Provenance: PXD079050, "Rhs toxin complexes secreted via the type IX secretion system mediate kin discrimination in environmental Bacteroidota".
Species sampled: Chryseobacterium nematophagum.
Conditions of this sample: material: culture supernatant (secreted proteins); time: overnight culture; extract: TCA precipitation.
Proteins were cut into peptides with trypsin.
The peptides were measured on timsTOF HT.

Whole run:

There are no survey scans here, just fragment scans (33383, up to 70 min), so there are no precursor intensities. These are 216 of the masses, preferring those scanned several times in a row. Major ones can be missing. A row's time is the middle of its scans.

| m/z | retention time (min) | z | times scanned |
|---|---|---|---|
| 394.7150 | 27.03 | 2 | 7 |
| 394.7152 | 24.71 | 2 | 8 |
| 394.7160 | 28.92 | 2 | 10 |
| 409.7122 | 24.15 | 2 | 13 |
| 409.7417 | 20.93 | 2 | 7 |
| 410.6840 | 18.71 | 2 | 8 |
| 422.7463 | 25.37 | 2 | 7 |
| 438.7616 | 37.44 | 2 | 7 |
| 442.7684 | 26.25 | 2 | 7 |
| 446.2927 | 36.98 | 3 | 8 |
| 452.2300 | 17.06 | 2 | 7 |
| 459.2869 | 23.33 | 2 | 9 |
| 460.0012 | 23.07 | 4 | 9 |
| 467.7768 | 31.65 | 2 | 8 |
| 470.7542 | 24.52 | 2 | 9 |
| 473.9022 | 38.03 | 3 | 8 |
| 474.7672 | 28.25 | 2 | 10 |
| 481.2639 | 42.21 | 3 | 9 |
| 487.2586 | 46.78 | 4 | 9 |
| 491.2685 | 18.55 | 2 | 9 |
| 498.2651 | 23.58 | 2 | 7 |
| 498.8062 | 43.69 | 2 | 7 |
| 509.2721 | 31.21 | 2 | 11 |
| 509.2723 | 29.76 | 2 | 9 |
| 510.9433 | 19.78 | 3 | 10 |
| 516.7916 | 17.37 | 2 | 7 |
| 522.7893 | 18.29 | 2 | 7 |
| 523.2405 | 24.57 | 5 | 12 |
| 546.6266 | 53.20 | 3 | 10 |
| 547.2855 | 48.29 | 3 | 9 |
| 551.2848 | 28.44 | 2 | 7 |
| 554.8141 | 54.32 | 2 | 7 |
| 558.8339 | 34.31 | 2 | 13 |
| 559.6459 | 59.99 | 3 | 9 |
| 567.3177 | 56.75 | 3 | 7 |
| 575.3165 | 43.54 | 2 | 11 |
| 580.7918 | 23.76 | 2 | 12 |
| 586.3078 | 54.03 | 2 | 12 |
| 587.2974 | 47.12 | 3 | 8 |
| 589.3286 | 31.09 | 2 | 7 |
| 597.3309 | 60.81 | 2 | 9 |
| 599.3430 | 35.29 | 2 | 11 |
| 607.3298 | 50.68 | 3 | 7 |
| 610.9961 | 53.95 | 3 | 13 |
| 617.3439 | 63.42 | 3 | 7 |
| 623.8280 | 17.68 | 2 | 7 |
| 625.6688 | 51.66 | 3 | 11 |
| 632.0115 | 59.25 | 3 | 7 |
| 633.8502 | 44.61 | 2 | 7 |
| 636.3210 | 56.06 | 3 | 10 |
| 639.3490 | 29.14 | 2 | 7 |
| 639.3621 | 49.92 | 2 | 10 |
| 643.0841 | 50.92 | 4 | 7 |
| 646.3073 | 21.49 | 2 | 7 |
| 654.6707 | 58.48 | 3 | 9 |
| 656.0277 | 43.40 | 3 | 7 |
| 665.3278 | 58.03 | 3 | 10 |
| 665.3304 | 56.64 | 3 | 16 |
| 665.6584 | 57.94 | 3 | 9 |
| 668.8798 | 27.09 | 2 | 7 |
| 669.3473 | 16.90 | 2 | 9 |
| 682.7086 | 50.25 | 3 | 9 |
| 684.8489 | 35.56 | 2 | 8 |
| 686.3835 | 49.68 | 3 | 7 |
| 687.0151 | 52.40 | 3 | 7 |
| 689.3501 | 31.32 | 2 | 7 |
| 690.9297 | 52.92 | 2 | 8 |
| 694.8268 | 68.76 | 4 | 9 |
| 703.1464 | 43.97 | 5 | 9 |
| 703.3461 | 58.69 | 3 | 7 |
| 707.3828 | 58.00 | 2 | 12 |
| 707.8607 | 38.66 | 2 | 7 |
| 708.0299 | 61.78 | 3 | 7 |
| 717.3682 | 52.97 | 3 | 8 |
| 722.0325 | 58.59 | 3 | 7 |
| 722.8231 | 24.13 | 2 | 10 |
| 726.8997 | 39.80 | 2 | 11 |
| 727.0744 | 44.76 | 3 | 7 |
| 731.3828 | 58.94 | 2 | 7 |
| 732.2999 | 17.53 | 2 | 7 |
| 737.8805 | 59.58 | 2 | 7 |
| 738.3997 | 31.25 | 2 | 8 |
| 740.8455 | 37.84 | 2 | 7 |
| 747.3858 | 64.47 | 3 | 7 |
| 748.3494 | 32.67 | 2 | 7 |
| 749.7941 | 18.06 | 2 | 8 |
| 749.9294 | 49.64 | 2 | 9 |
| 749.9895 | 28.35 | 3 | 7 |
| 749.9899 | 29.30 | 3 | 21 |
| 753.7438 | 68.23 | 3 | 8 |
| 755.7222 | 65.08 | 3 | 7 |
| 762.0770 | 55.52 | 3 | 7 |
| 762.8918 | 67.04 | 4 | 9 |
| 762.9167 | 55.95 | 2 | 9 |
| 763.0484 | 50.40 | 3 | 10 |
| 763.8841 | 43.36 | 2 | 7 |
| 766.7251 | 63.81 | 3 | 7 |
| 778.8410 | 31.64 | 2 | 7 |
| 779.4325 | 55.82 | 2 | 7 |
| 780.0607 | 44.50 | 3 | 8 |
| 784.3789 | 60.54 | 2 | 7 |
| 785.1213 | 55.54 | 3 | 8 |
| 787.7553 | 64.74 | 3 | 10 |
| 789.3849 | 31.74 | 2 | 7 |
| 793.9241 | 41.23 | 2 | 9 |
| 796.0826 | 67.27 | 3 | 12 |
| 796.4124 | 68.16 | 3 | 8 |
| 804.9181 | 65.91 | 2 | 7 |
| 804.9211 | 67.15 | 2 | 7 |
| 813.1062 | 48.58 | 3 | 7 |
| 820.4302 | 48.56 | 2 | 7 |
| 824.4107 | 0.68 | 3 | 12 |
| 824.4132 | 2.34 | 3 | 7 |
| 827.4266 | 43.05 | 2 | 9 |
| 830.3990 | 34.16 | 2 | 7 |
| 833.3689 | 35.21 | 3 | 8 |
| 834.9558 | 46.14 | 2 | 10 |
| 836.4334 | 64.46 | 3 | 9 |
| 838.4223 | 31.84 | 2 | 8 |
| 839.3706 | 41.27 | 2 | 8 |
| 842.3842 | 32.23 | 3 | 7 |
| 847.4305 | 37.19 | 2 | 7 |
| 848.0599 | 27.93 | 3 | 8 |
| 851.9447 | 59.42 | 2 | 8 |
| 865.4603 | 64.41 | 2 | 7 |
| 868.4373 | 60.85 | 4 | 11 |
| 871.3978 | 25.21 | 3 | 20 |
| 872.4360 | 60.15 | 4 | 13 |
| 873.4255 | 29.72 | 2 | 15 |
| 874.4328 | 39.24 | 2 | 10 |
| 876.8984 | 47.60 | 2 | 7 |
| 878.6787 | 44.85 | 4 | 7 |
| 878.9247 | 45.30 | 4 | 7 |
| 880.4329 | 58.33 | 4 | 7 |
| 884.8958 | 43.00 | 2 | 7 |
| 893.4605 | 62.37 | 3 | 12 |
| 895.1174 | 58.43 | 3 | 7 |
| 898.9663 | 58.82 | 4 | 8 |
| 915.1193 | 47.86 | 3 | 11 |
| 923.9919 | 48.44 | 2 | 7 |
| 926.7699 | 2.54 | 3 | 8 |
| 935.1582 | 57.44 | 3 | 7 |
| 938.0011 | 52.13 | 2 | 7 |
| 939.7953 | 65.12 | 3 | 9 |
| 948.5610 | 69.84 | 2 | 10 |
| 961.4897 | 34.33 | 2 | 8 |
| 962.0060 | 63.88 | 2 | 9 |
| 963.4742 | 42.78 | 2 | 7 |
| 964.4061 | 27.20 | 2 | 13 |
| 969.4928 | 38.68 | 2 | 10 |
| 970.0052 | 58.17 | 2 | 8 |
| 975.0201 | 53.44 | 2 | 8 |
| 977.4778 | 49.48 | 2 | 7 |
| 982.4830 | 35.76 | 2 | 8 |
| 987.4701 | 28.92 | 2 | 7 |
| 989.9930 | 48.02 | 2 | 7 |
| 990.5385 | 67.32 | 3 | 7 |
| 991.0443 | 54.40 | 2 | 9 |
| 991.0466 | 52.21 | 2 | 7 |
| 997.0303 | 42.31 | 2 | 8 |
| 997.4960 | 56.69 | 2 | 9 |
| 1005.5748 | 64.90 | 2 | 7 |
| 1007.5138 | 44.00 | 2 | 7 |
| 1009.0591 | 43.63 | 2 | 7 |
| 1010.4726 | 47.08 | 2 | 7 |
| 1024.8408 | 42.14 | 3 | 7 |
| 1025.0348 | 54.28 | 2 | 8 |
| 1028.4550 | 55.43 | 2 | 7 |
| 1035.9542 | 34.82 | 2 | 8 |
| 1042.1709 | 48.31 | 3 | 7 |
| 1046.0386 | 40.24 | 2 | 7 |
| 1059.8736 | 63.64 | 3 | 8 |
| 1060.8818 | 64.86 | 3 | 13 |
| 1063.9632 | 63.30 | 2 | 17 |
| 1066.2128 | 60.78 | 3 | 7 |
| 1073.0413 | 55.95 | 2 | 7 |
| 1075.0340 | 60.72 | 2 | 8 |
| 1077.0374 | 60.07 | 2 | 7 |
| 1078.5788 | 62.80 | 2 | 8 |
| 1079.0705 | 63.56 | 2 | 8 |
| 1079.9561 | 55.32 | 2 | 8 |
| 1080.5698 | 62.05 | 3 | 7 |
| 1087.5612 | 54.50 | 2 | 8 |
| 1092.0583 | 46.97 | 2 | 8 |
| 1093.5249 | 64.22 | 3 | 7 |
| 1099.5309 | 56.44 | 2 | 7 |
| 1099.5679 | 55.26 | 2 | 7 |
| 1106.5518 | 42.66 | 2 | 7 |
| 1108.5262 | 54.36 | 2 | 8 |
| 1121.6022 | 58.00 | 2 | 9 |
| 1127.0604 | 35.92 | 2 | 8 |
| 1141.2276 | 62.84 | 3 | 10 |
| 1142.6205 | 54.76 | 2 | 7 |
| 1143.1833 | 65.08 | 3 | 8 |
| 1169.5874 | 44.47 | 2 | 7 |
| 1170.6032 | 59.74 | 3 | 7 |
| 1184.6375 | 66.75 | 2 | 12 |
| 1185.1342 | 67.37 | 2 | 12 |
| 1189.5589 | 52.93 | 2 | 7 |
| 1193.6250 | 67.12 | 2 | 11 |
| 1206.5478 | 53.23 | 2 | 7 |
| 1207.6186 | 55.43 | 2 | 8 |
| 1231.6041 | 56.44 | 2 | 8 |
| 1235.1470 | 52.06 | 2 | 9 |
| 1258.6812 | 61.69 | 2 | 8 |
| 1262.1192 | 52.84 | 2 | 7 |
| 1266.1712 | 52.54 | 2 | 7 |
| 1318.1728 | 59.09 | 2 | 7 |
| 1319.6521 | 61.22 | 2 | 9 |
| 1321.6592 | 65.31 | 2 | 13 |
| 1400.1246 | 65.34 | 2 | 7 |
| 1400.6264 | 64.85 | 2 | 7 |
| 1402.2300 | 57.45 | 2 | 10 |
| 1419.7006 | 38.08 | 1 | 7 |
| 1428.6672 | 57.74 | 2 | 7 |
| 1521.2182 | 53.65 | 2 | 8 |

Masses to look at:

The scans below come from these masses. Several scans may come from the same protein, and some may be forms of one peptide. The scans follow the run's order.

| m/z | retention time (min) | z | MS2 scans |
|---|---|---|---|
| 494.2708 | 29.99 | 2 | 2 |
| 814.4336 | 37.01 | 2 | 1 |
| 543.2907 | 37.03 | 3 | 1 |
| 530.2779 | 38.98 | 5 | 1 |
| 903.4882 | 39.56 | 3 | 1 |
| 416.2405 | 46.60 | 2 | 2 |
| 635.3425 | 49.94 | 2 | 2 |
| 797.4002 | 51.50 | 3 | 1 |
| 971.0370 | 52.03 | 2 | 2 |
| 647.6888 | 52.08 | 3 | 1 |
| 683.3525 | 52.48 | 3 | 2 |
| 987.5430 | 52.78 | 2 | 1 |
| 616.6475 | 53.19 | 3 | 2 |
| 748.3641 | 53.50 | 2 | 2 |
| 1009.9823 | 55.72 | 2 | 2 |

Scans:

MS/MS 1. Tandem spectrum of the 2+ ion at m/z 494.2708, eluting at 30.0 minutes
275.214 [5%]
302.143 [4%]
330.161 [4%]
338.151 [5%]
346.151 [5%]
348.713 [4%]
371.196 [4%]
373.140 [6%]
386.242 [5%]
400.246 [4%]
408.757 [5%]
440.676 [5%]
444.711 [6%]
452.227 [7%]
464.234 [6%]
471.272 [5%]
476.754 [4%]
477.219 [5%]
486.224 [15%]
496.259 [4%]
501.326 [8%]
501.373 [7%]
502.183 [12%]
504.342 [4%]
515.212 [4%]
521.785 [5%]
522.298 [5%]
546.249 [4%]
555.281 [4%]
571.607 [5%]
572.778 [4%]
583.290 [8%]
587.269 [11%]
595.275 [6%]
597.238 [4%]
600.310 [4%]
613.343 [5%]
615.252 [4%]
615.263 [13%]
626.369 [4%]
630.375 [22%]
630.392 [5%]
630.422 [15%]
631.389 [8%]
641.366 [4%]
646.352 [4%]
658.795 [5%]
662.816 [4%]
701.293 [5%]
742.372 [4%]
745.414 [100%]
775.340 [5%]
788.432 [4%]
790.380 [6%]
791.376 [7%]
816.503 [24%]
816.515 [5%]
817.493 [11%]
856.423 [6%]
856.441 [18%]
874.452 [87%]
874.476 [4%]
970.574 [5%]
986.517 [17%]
Match: IEDGAEILK, probability 95%
Peaks accounted for:
y7: 745.414
y8: 874.452
y6: 630.375
y8-H2O: 856.441
b5: 486.224
b6: 615.263
a6: 587.269
a3: 330.161
int GAEI: 371.196

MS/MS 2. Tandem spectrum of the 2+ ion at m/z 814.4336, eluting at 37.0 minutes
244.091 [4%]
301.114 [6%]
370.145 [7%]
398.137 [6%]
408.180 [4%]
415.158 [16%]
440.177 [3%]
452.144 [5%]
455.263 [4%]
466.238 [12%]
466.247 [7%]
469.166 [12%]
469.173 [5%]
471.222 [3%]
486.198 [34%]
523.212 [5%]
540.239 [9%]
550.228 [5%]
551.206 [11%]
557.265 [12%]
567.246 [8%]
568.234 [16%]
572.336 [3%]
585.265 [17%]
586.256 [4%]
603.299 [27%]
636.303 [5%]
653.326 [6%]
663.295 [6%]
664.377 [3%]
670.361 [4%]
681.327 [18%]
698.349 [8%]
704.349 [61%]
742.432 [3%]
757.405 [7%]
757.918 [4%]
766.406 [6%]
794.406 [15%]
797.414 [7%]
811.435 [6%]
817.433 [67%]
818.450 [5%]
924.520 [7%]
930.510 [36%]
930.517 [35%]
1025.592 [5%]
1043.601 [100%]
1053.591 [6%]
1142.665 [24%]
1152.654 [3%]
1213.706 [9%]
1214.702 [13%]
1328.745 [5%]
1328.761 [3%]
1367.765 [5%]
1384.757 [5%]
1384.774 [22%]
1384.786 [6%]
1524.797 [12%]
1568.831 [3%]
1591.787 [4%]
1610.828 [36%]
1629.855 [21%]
Match: NEGNAVLLITHYQR, probability 99%
Peaks accounted for:
y8: 1043.601
y6: 817.433
y5: 704.349
y7: 930.517
b5: 486.198
y4: 603.299
y9: 1142.665
y12: 1384.774
b7-NH3: 681.327
b6: 585.265
b6-NH3: 568.234
b4: 415.158
b8-NH3: 794.406
y10 M+1: 1214.702
b5-NH3: 469.166
a6: 557.265
y3: 466.238
y10: 1213.706
b6-H2O: 567.246
b7: 698.349
y13^2: 757.405
b9: 924.520
b3: 301.114
b8: 811.435
y8-H2O: 1025.592
b2: 244.091
y11^2: 664.377

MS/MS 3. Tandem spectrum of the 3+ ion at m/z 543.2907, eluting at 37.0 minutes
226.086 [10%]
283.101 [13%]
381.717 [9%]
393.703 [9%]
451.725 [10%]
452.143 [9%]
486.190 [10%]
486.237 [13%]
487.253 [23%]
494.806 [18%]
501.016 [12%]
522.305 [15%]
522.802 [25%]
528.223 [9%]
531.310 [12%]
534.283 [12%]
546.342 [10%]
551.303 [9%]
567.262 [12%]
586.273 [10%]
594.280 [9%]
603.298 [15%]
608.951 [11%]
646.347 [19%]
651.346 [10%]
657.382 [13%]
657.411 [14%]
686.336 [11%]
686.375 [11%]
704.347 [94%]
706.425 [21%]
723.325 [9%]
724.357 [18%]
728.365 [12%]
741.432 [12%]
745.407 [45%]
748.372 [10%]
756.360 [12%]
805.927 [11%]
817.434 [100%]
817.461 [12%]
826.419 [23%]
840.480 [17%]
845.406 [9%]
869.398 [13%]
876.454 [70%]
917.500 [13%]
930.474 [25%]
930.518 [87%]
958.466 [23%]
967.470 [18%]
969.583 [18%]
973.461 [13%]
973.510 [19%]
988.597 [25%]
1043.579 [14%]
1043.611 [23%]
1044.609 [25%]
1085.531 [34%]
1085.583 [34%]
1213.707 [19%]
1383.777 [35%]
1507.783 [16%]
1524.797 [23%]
The same neutral mass as scan 2, at another charge and at about the same time. The peaks in common include that scan's b5, y4, y5, y6, y7, y8 and y10.
Match: NEGNAVLLITHYQR, probability 99%
Peaks accounted for:
y6: 817.434
y5: 704.347
y7: 930.518
y8 M+1: 1044.609
y8: 1043.611
y10: 1213.707
y8^2: 522.305
y4: 603.298
b3-H2O: 283.101
b6-H2O: 567.262
y5-H2O: 686.336
y4-NH3: 586.273
b5: 486.190
b2-H2O: 226.086

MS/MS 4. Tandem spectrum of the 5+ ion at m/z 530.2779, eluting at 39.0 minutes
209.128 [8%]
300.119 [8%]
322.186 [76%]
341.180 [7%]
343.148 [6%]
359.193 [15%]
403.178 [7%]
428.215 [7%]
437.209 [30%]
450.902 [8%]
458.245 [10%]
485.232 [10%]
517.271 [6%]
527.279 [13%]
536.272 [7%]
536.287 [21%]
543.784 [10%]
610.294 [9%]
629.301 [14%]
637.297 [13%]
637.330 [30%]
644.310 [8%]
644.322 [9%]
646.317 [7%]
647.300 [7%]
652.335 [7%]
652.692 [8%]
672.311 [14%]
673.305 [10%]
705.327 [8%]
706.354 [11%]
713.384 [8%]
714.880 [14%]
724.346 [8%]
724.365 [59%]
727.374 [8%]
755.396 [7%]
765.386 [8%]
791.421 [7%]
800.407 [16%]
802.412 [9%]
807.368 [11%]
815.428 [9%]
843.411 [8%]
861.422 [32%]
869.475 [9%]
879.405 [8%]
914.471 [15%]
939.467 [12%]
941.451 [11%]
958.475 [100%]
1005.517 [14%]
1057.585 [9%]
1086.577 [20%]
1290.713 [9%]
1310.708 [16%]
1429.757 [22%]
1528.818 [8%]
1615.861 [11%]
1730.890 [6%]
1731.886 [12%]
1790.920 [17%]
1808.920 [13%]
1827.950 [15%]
Match: unknown

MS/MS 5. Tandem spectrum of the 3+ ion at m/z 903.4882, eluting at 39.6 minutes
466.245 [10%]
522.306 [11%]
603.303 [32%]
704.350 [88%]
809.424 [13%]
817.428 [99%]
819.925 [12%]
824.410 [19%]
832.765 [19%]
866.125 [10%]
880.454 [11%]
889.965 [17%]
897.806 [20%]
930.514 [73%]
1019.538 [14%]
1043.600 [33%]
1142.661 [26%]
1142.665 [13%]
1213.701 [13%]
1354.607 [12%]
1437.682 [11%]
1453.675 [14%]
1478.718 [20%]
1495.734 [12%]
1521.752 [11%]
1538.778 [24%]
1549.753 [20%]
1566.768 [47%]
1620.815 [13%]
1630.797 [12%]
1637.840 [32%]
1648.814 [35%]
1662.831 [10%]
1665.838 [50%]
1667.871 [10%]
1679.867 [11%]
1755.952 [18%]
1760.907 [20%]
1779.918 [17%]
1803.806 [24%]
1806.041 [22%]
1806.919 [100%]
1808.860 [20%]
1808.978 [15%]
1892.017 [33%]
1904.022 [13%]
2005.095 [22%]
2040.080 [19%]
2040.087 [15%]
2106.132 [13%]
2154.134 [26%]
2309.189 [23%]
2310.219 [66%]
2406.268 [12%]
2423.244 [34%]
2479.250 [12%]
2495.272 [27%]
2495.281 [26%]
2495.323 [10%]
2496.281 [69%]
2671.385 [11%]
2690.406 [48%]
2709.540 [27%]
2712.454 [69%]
Compared with scan 2, the neutral mass is about 1080.59 Da heavier. Shared peaks include that scan's y3, y4, y5, y6, y7, y8, y9 and y10. Shifted by that mass: that scan's b4 to 1495.734 (b14 here), b5 to 1566.768 (b15 here), b6 to 1665.838 (b16 here), b8 to 1892.017 (b18 here), b9 to 2005.095 (b19 here).
Match: IVADGVNHFKNEGNAVLLITHYQR, probability 99%
Peaks accounted for:
y6: 817.428
y5: 704.350
y7: 930.514
y22: 2496.281
y20: 2310.219
b16: 1665.838
b15: 1566.768
b16-NH3: 1648.814
b18: 1892.017
y8: 1043.600
y4: 603.303
a16: 1637.840
y18: 2154.134
a15: 1538.778
b19: 2005.095
b15-NH3: 1549.753
precursor-NH3^3: 897.806
b14-NH3: 1478.718
b17-H2O: 1760.907
b16-H2O^2: 824.410
y22^3: 832.765
y17: 2040.080
y15: 1755.952
b17^2: 889.965
y10: 1213.701
y9: 1142.665
b20: 2106.132
y22-NH3: 2479.250
b14: 1495.734
b22: 2406.268
y8^2: 522.306
y3: 466.245

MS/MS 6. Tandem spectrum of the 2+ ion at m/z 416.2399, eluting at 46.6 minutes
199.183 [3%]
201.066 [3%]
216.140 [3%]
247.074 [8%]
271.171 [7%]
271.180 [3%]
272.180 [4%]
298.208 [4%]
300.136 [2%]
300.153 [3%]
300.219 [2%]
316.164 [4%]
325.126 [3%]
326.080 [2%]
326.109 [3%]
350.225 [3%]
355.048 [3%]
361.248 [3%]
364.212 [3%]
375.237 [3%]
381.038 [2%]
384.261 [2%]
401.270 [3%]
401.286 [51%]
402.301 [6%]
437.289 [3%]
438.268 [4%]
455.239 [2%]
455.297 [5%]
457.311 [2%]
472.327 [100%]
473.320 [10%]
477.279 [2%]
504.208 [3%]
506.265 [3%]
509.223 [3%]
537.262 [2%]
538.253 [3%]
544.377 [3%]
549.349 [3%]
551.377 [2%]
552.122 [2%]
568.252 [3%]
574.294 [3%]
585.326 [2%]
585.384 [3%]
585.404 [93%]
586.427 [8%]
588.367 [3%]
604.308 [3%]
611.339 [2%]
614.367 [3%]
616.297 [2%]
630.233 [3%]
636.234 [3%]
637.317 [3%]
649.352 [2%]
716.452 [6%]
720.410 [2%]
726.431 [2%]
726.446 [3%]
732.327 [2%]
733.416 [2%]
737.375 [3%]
Match: DMLALIR, probability 95%
Peaks accounted for:
y4: 472.327
y5: 585.404
y3: 401.286
b2: 247.074
y6: 716.452
y4-NH3: 455.297
y2-NH3: 271.180
y3-NH3: 384.261

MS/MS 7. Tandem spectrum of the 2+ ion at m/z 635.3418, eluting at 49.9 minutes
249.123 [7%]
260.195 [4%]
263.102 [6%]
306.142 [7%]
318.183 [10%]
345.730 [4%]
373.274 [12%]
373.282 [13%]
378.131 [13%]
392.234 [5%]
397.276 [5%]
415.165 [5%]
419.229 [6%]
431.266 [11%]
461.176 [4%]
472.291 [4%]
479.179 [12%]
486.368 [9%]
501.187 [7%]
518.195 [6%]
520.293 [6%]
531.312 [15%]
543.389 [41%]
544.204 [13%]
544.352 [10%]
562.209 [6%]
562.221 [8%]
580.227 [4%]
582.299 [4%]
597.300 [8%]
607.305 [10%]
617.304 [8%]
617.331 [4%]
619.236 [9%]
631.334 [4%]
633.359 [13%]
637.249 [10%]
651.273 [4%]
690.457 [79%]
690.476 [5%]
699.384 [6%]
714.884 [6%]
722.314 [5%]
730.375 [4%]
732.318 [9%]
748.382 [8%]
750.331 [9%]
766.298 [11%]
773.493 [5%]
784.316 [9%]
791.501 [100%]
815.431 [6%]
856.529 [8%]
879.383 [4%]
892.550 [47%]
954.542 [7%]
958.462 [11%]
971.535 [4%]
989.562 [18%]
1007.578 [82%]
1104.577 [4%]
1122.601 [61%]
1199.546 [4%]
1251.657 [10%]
Match: FDDTTFGIIIK, probability 99%
Peaks accounted for:
y7: 791.501
y9: 1007.578
y6: 690.457
y10: 1122.601
y8: 892.550
y5: 543.389
y9-H2O: 989.562
y3: 373.282
b3: 378.131
b4: 479.179
int FGII: 431.266
b7-H2O: 766.298
int FGI: 318.183
b7: 784.316
y4: 486.368
int TF: 249.123
b5-H2O: 562.209
int TFGI: 419.229
b2: 263.102
y7-H2O: 773.493
y6^2: 345.730
b8-H2O: 879.383
y2: 260.195
b5: 580.227

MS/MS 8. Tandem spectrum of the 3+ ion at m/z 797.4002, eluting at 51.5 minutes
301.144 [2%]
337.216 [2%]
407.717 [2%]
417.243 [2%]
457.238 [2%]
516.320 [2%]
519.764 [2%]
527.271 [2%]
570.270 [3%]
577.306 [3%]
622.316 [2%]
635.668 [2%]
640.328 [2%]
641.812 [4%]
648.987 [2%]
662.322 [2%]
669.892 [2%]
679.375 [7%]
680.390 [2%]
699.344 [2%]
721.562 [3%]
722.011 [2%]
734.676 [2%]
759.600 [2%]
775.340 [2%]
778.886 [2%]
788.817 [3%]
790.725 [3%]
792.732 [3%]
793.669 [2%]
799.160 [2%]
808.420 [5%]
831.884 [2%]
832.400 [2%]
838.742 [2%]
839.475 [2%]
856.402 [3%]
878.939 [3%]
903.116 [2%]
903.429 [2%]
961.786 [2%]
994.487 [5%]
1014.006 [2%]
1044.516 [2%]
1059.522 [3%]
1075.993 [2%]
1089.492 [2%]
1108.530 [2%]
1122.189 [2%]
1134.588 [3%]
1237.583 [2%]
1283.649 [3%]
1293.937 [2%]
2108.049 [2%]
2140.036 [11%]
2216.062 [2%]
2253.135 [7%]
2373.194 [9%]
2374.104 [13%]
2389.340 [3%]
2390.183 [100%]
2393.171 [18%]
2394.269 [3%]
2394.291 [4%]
Match: HIGFDKEINVENWEYVLER, probability 99%
Peaks accounted for:
precursor: 2390.183
y17: 2140.036
y5: 679.375
y18: 2253.135
y7: 994.487
y6: 808.420
b11^2: 641.812
b10^2: 577.306
b5: 570.270
b14^2: 856.402
y4: 516.320
b18: 2216.062
y9: 1237.583
y8: 1108.530
y3: 417.243

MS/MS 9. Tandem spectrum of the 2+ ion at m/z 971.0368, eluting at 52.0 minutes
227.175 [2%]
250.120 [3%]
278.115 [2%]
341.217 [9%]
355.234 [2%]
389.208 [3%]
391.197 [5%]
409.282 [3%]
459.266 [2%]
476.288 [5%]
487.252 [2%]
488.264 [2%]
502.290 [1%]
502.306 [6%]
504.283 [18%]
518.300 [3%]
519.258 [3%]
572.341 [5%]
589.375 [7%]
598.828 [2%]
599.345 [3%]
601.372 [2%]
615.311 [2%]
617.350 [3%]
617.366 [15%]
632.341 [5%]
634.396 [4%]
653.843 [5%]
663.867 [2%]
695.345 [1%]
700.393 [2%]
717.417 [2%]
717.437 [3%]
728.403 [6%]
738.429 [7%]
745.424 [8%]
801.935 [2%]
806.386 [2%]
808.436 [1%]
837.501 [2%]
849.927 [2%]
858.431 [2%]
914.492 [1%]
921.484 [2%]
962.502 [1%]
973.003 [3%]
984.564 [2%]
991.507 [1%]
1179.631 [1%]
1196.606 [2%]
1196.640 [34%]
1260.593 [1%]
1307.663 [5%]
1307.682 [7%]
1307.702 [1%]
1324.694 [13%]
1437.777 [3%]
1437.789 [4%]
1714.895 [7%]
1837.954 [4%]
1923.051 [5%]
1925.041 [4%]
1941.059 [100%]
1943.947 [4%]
Match: LLNYIQPDFVHVLANGK, probability 99%
Peaks accounted for:
precursor: 1941.059
y11: 1196.640
b4: 504.283
b5: 617.366
y12: 1324.694
b3: 341.217
b6: 745.424
y15: 1714.895
y7: 738.429
a5: 589.375
y12-NH3: 1307.682
y5: 502.306
b6-NH3: 728.403
y12-H2O^2: 653.843
a4: 476.288
int LNY: 391.197
y13: 1437.789
b5-H2O: 599.345
int NYIQ: 519.258
int NY-CO: 250.120
y4: 389.208
y9: 984.564
y8: 837.501
y11^2: 598.828
int NY: 278.115
b2: 227.175
b4-NH3: 487.252
y6: 601.372
precursor-NH3^2: 962.502
y11-NH3: 1179.631
y16^2: 914.492

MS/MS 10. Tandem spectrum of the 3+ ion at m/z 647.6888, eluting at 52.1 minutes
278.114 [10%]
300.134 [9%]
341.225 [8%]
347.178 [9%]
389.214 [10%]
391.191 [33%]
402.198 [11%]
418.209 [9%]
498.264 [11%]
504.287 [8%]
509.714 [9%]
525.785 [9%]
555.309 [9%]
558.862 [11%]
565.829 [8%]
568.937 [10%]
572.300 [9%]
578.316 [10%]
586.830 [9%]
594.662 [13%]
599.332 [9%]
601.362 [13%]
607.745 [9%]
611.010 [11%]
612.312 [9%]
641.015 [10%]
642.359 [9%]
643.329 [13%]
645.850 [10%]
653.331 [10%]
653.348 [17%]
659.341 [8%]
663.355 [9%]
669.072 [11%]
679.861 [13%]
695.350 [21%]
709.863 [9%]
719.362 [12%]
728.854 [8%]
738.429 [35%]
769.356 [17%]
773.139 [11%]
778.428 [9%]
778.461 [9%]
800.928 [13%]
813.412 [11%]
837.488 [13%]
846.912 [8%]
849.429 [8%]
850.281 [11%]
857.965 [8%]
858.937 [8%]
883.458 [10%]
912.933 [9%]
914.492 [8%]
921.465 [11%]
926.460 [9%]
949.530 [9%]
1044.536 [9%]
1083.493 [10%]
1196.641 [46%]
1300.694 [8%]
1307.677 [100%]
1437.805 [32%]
Same neutral mass as scan 9, at another charge and at about the same time. Recurring here: that scan's b4, y4, y6, y7, y8, y11, y13 and y16^2.
Match: LLNYIQPDFVHVLANGK, probability 99%
Peaks accounted for:
y12-NH3: 1307.677
y11: 1196.641
y7: 738.429
y13: 1437.805
int PDFVHV: 695.350
y6: 601.362
y14^2: 800.928
y8: 837.488
y4: 389.214
y15^3: 572.300
y15-NH3^2: 849.429
b4: 504.287
y15^2: 857.965
y16^2: 914.492
b3: 341.225

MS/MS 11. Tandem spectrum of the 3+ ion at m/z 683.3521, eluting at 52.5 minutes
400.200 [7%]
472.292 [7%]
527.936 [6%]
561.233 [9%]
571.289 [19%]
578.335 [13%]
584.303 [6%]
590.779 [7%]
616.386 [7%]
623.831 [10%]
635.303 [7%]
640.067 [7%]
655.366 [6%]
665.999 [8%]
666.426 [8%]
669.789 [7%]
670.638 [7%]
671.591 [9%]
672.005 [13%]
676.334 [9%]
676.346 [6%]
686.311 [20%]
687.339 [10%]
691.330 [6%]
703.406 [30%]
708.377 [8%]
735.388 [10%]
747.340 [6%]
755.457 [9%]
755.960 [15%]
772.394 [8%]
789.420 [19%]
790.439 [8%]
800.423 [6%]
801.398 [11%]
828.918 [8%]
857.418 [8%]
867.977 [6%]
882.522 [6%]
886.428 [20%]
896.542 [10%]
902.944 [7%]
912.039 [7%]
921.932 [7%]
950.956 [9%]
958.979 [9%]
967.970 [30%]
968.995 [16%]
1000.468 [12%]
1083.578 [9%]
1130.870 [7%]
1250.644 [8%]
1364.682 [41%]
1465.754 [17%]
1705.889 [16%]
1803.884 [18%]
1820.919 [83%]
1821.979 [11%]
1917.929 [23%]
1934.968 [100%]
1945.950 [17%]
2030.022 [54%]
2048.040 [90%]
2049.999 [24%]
Match: INNELLHTLNSLDFYNK, probability 99%
Peaks accounted for:
y16: 1934.968
precursor: 2048.040
y15: 1820.919
y16^2: 967.970
y16-NH3: 1917.929
y5: 686.311
y7: 886.428
y13^2: 789.420
y4: 571.289
y15-NH3: 1803.884
y8: 1000.468
y11^2: 676.334
y16-H2O^2: 958.979
y6^2: 400.200
b5: 584.303

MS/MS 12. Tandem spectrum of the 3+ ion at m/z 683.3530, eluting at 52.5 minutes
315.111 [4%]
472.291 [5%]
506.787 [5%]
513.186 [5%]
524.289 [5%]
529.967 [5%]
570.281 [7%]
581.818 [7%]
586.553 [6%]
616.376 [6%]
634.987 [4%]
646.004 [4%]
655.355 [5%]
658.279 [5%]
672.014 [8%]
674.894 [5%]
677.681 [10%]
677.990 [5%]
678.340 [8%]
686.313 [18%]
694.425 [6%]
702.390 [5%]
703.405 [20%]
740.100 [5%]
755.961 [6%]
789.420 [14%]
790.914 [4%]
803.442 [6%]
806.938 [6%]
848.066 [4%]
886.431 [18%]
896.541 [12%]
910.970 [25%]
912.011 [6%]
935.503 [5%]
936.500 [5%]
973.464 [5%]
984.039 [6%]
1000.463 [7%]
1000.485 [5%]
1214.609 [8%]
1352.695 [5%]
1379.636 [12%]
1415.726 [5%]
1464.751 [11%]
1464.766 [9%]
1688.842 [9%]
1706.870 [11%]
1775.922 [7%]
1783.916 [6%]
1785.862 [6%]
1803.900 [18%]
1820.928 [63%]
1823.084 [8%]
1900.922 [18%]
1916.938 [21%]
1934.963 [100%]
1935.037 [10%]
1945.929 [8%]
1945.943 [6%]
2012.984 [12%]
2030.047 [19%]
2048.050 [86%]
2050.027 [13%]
Same precursor as scan 11 and at about the same time. Shared peaks include that scan's y5, y7, y8, y13^2, y15 and y16.
Match: INNELLHTLNSLDFYNK, probability 99%
Peaks accounted for:
y16: 1934.963
precursor: 2048.050
y15: 1820.928
y15^2: 910.970
y16-H2O: 1916.938
y5: 686.313
y7: 886.431
y15-NH3: 1803.900
y13^2: 789.420
y12: 1464.751
y14: 1706.870
precursor-NH3^3: 677.681
y14-H2O: 1688.842
y10: 1214.609
b10^2: 581.818
y8: 1000.463
b8 M+1: 936.500
b8: 935.503

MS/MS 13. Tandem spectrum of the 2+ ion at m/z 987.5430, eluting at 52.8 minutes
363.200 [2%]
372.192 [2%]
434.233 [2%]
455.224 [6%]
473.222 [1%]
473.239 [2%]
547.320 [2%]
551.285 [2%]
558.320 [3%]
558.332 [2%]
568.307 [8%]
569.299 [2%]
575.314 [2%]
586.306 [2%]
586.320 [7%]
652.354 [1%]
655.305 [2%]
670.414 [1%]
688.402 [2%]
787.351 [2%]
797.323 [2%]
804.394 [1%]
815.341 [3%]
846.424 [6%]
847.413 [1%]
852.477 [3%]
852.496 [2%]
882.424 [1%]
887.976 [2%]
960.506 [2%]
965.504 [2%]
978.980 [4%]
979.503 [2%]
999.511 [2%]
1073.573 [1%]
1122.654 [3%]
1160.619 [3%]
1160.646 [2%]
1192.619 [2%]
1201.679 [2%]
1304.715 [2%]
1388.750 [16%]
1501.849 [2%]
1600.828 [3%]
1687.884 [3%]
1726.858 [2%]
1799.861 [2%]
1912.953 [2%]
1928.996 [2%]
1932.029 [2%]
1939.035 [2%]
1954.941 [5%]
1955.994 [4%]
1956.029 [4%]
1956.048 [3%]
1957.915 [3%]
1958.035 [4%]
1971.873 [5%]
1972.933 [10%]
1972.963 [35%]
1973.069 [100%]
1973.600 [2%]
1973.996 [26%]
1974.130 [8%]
Match: SGNITLPVNLNYISGNGIK, probability 90%
Peaks accounted for:
y13: 1388.750
b6-H2O: 568.307
b6: 586.320
b5-H2O: 455.224
y14: 1501.849
y11: 1192.619
b4: 372.192
b6-NH3: 569.299
y6: 575.314
y9: 965.504
y7: 688.402
b5: 473.239

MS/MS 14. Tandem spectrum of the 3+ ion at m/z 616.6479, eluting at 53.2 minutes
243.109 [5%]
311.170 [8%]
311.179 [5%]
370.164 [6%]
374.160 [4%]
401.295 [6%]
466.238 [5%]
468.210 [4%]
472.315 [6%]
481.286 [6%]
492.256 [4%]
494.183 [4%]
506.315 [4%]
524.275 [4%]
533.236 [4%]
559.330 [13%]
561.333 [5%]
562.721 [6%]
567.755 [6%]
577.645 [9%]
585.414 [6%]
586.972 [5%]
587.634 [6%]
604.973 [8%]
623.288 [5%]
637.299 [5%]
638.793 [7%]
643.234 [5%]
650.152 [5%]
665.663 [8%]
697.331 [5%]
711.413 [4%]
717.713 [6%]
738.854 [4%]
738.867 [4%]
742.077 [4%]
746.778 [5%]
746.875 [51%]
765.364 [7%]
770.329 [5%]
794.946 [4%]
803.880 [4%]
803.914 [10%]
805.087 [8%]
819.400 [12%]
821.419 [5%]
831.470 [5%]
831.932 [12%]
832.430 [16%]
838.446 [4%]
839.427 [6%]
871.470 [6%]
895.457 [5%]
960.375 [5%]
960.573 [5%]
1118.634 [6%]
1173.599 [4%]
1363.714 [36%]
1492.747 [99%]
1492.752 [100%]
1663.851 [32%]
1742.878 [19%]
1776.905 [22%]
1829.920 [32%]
Match: ANGLEDMSAKDMLALIR, probability 99%
Peaks accounted for:
y13: 1492.752
y13^2: 746.875
y12: 1363.714
y16: 1776.905
y15^2 M+1: 832.430
y10^2: 559.330
y15^2: 831.932
y5: 585.414
b3: 243.109
y7: 831.470
b5-NH3: 468.210

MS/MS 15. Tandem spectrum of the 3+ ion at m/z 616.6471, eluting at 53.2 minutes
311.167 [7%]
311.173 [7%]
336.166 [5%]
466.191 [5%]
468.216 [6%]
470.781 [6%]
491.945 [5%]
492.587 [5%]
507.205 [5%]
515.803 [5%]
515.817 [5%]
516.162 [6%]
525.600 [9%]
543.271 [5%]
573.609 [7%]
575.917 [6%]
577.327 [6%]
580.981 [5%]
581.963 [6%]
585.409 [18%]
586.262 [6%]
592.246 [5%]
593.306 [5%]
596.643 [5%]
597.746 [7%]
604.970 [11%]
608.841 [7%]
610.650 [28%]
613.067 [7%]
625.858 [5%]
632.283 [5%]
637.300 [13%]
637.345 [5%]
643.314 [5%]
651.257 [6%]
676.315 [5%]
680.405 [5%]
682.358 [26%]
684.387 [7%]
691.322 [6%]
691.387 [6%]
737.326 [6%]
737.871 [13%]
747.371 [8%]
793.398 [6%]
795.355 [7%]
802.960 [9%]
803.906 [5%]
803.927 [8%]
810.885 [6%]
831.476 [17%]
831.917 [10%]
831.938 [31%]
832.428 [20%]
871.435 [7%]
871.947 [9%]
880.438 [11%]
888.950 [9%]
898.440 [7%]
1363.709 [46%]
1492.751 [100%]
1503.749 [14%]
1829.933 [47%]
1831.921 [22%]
The same precursor as scan 14 and at about the same time. The peaks in common include scan 14's y5, y7, y12, y13 and y15^2.
Match: ANGLEDMSAKDMLALIR, probability 90%
Peaks accounted for:
y13: 1492.751
y12: 1363.709
y15^2: 831.938
precursor-H2O^3: 610.650
y12^2: 682.358
y5: 585.409
y7: 831.476
y13-H2O^2: 737.871
y16-NH3^2: 880.438
y16^2: 888.950
y9^2: 515.803

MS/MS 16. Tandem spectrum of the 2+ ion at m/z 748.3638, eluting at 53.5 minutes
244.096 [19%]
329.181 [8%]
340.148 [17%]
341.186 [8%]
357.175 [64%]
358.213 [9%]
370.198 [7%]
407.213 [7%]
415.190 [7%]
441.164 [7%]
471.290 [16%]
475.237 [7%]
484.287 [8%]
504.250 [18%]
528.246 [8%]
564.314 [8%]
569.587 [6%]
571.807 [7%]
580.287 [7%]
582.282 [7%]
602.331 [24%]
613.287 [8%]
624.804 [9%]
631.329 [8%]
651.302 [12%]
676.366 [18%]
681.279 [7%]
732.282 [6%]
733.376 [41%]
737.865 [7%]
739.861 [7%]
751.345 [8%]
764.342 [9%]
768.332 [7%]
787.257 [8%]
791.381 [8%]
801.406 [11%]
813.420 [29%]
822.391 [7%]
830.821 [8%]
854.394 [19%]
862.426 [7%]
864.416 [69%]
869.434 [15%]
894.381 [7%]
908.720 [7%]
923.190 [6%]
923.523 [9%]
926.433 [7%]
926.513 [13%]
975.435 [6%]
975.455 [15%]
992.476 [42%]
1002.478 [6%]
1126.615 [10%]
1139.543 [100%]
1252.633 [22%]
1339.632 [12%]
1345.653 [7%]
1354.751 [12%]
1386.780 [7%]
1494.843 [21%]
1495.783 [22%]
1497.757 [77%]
Match: NEIFQMMMLNPK, probability 99%
Peaks accounted for:
y9: 1139.543
y7: 864.416
b3: 357.175
y8: 992.476
y6: 733.376
y5: 602.331
y10: 1252.633
b2: 244.096
b4: 504.250
b3-NH3: 340.148
y4: 471.290
y8-NH3: 975.455
y3: 358.213
y3-NH3: 341.186
a3: 329.181
b7: 894.381

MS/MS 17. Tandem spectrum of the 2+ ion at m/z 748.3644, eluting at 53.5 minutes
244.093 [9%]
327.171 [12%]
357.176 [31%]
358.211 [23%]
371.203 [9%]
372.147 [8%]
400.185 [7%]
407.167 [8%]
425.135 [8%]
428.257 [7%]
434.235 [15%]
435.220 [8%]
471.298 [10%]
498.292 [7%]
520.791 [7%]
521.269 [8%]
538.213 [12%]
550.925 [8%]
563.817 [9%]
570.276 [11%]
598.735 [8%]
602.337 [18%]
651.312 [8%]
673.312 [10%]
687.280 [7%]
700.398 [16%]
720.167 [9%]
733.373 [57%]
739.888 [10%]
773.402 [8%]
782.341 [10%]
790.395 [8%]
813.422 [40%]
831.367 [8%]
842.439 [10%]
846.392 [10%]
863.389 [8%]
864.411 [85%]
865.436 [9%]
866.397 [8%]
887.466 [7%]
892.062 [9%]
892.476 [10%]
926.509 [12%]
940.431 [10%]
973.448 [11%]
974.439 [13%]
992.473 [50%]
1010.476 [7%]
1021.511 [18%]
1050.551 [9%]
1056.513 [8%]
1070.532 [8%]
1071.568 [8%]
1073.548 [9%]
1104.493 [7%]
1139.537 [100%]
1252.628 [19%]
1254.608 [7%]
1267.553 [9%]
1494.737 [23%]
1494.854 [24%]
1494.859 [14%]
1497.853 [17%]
Same precursor as scan 16 and at about the same time. Shared peaks include scan 16's y3, y4, y5, y6, y7, y8, y9 and y10.
Match: NEIFQMMMLNPK, probability 99%
Peaks accounted for:
y9: 1139.537
y7: 864.411
y6: 733.373
y8: 992.473
b3: 357.176
y3: 358.211
y10: 1252.628
y5: 602.337
int FQMM: 538.213
y9^2: 570.276
y4: 471.298
b2: 244.093

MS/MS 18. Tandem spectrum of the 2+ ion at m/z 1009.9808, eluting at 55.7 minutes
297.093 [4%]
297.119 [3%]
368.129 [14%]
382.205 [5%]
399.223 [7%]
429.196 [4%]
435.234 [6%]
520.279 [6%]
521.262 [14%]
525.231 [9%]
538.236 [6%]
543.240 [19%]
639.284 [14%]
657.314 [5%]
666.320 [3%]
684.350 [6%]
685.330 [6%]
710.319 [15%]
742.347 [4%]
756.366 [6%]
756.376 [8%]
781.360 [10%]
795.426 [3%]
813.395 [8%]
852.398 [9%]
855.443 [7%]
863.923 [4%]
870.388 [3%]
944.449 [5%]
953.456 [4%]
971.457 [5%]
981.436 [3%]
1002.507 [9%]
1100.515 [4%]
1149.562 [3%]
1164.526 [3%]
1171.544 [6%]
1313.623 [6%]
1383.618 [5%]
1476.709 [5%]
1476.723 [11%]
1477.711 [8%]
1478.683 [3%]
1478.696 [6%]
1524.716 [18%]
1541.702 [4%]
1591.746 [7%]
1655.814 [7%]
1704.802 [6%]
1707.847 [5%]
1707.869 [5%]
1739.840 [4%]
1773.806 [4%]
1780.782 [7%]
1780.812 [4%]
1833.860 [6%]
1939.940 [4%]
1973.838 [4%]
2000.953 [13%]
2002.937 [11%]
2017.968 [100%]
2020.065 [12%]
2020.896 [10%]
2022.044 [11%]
Match: EGQIDPETFFVAYSYPR, probability 99%
Peaks accounted for:
b5: 543.240
y12: 1476.723
y8: 1002.507
b5-H2O: 525.231
y7: 855.443
y13: 1591.746
y3: 435.234
y14: 1704.802
y5: 685.330
y6: 756.366
b3-H2O: 297.119
b10: 1164.526
b8: 870.388
y9: 1149.562

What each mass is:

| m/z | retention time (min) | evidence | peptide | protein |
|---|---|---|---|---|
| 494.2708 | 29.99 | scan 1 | IEDGAEILK | sufC |
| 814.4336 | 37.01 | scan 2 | NEGNAVLLITHYQR | sufC |
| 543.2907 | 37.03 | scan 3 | NEGNAVLLITHYQR | sufC |
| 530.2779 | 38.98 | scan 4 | no label | - |
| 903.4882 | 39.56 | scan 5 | IVADGVNHFKNEGNAVLLITHYQR | sufC |
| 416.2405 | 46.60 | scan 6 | DMLALIR | sufC |
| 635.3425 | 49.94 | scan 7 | FDDTTFGIIIK | DUF695 domain-containing protein (A0A3M7LAE1) |
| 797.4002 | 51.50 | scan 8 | HIGFDKEINVENWEYVLER | DUF695 domain-containing protein (A0A3M7LAE1) |
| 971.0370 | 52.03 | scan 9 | LLNYIQPDFVHVLANGK | sufC |
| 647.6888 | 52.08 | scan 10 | LLNYIQPDFVHVLANGK | sufC |
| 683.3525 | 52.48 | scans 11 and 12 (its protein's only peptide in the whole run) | INNELLHTLNSLDFYNK | Anhydro-N-acetylmuramic acid kinase (A0A3M7L9W2) (rests on one peptide) |
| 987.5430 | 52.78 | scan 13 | SGNITLPVNLNYISGNGIK | RHS repeat protein (A0A3M7LB16) |
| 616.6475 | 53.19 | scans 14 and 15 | ANGLEDMSAKDMLALIR | sufC |
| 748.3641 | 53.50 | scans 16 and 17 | NEIFQMMMLNPK | sufC |
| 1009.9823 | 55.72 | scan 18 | EGQIDPETFFVAYSYPR | M1 family peptidase (A0A3M7LFW3) |

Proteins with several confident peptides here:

- Scans 1, 2, 3, 5, 6, 9, 10, 14, 15, 16 and 17: 7 peptides of Fe-S cluster assembly ATPase SufC (sufC, A0A3M7TCE6). These scans cover residues 11-19, 110-126, 155-166 and 184-224 of its 247 residues.
- Scans 7 and 8: 2 peptides of DUF695 domain-containing protein (D1632_15400, A0A3M7LAE1). These scans cover residues 104-133 of its 197 residues.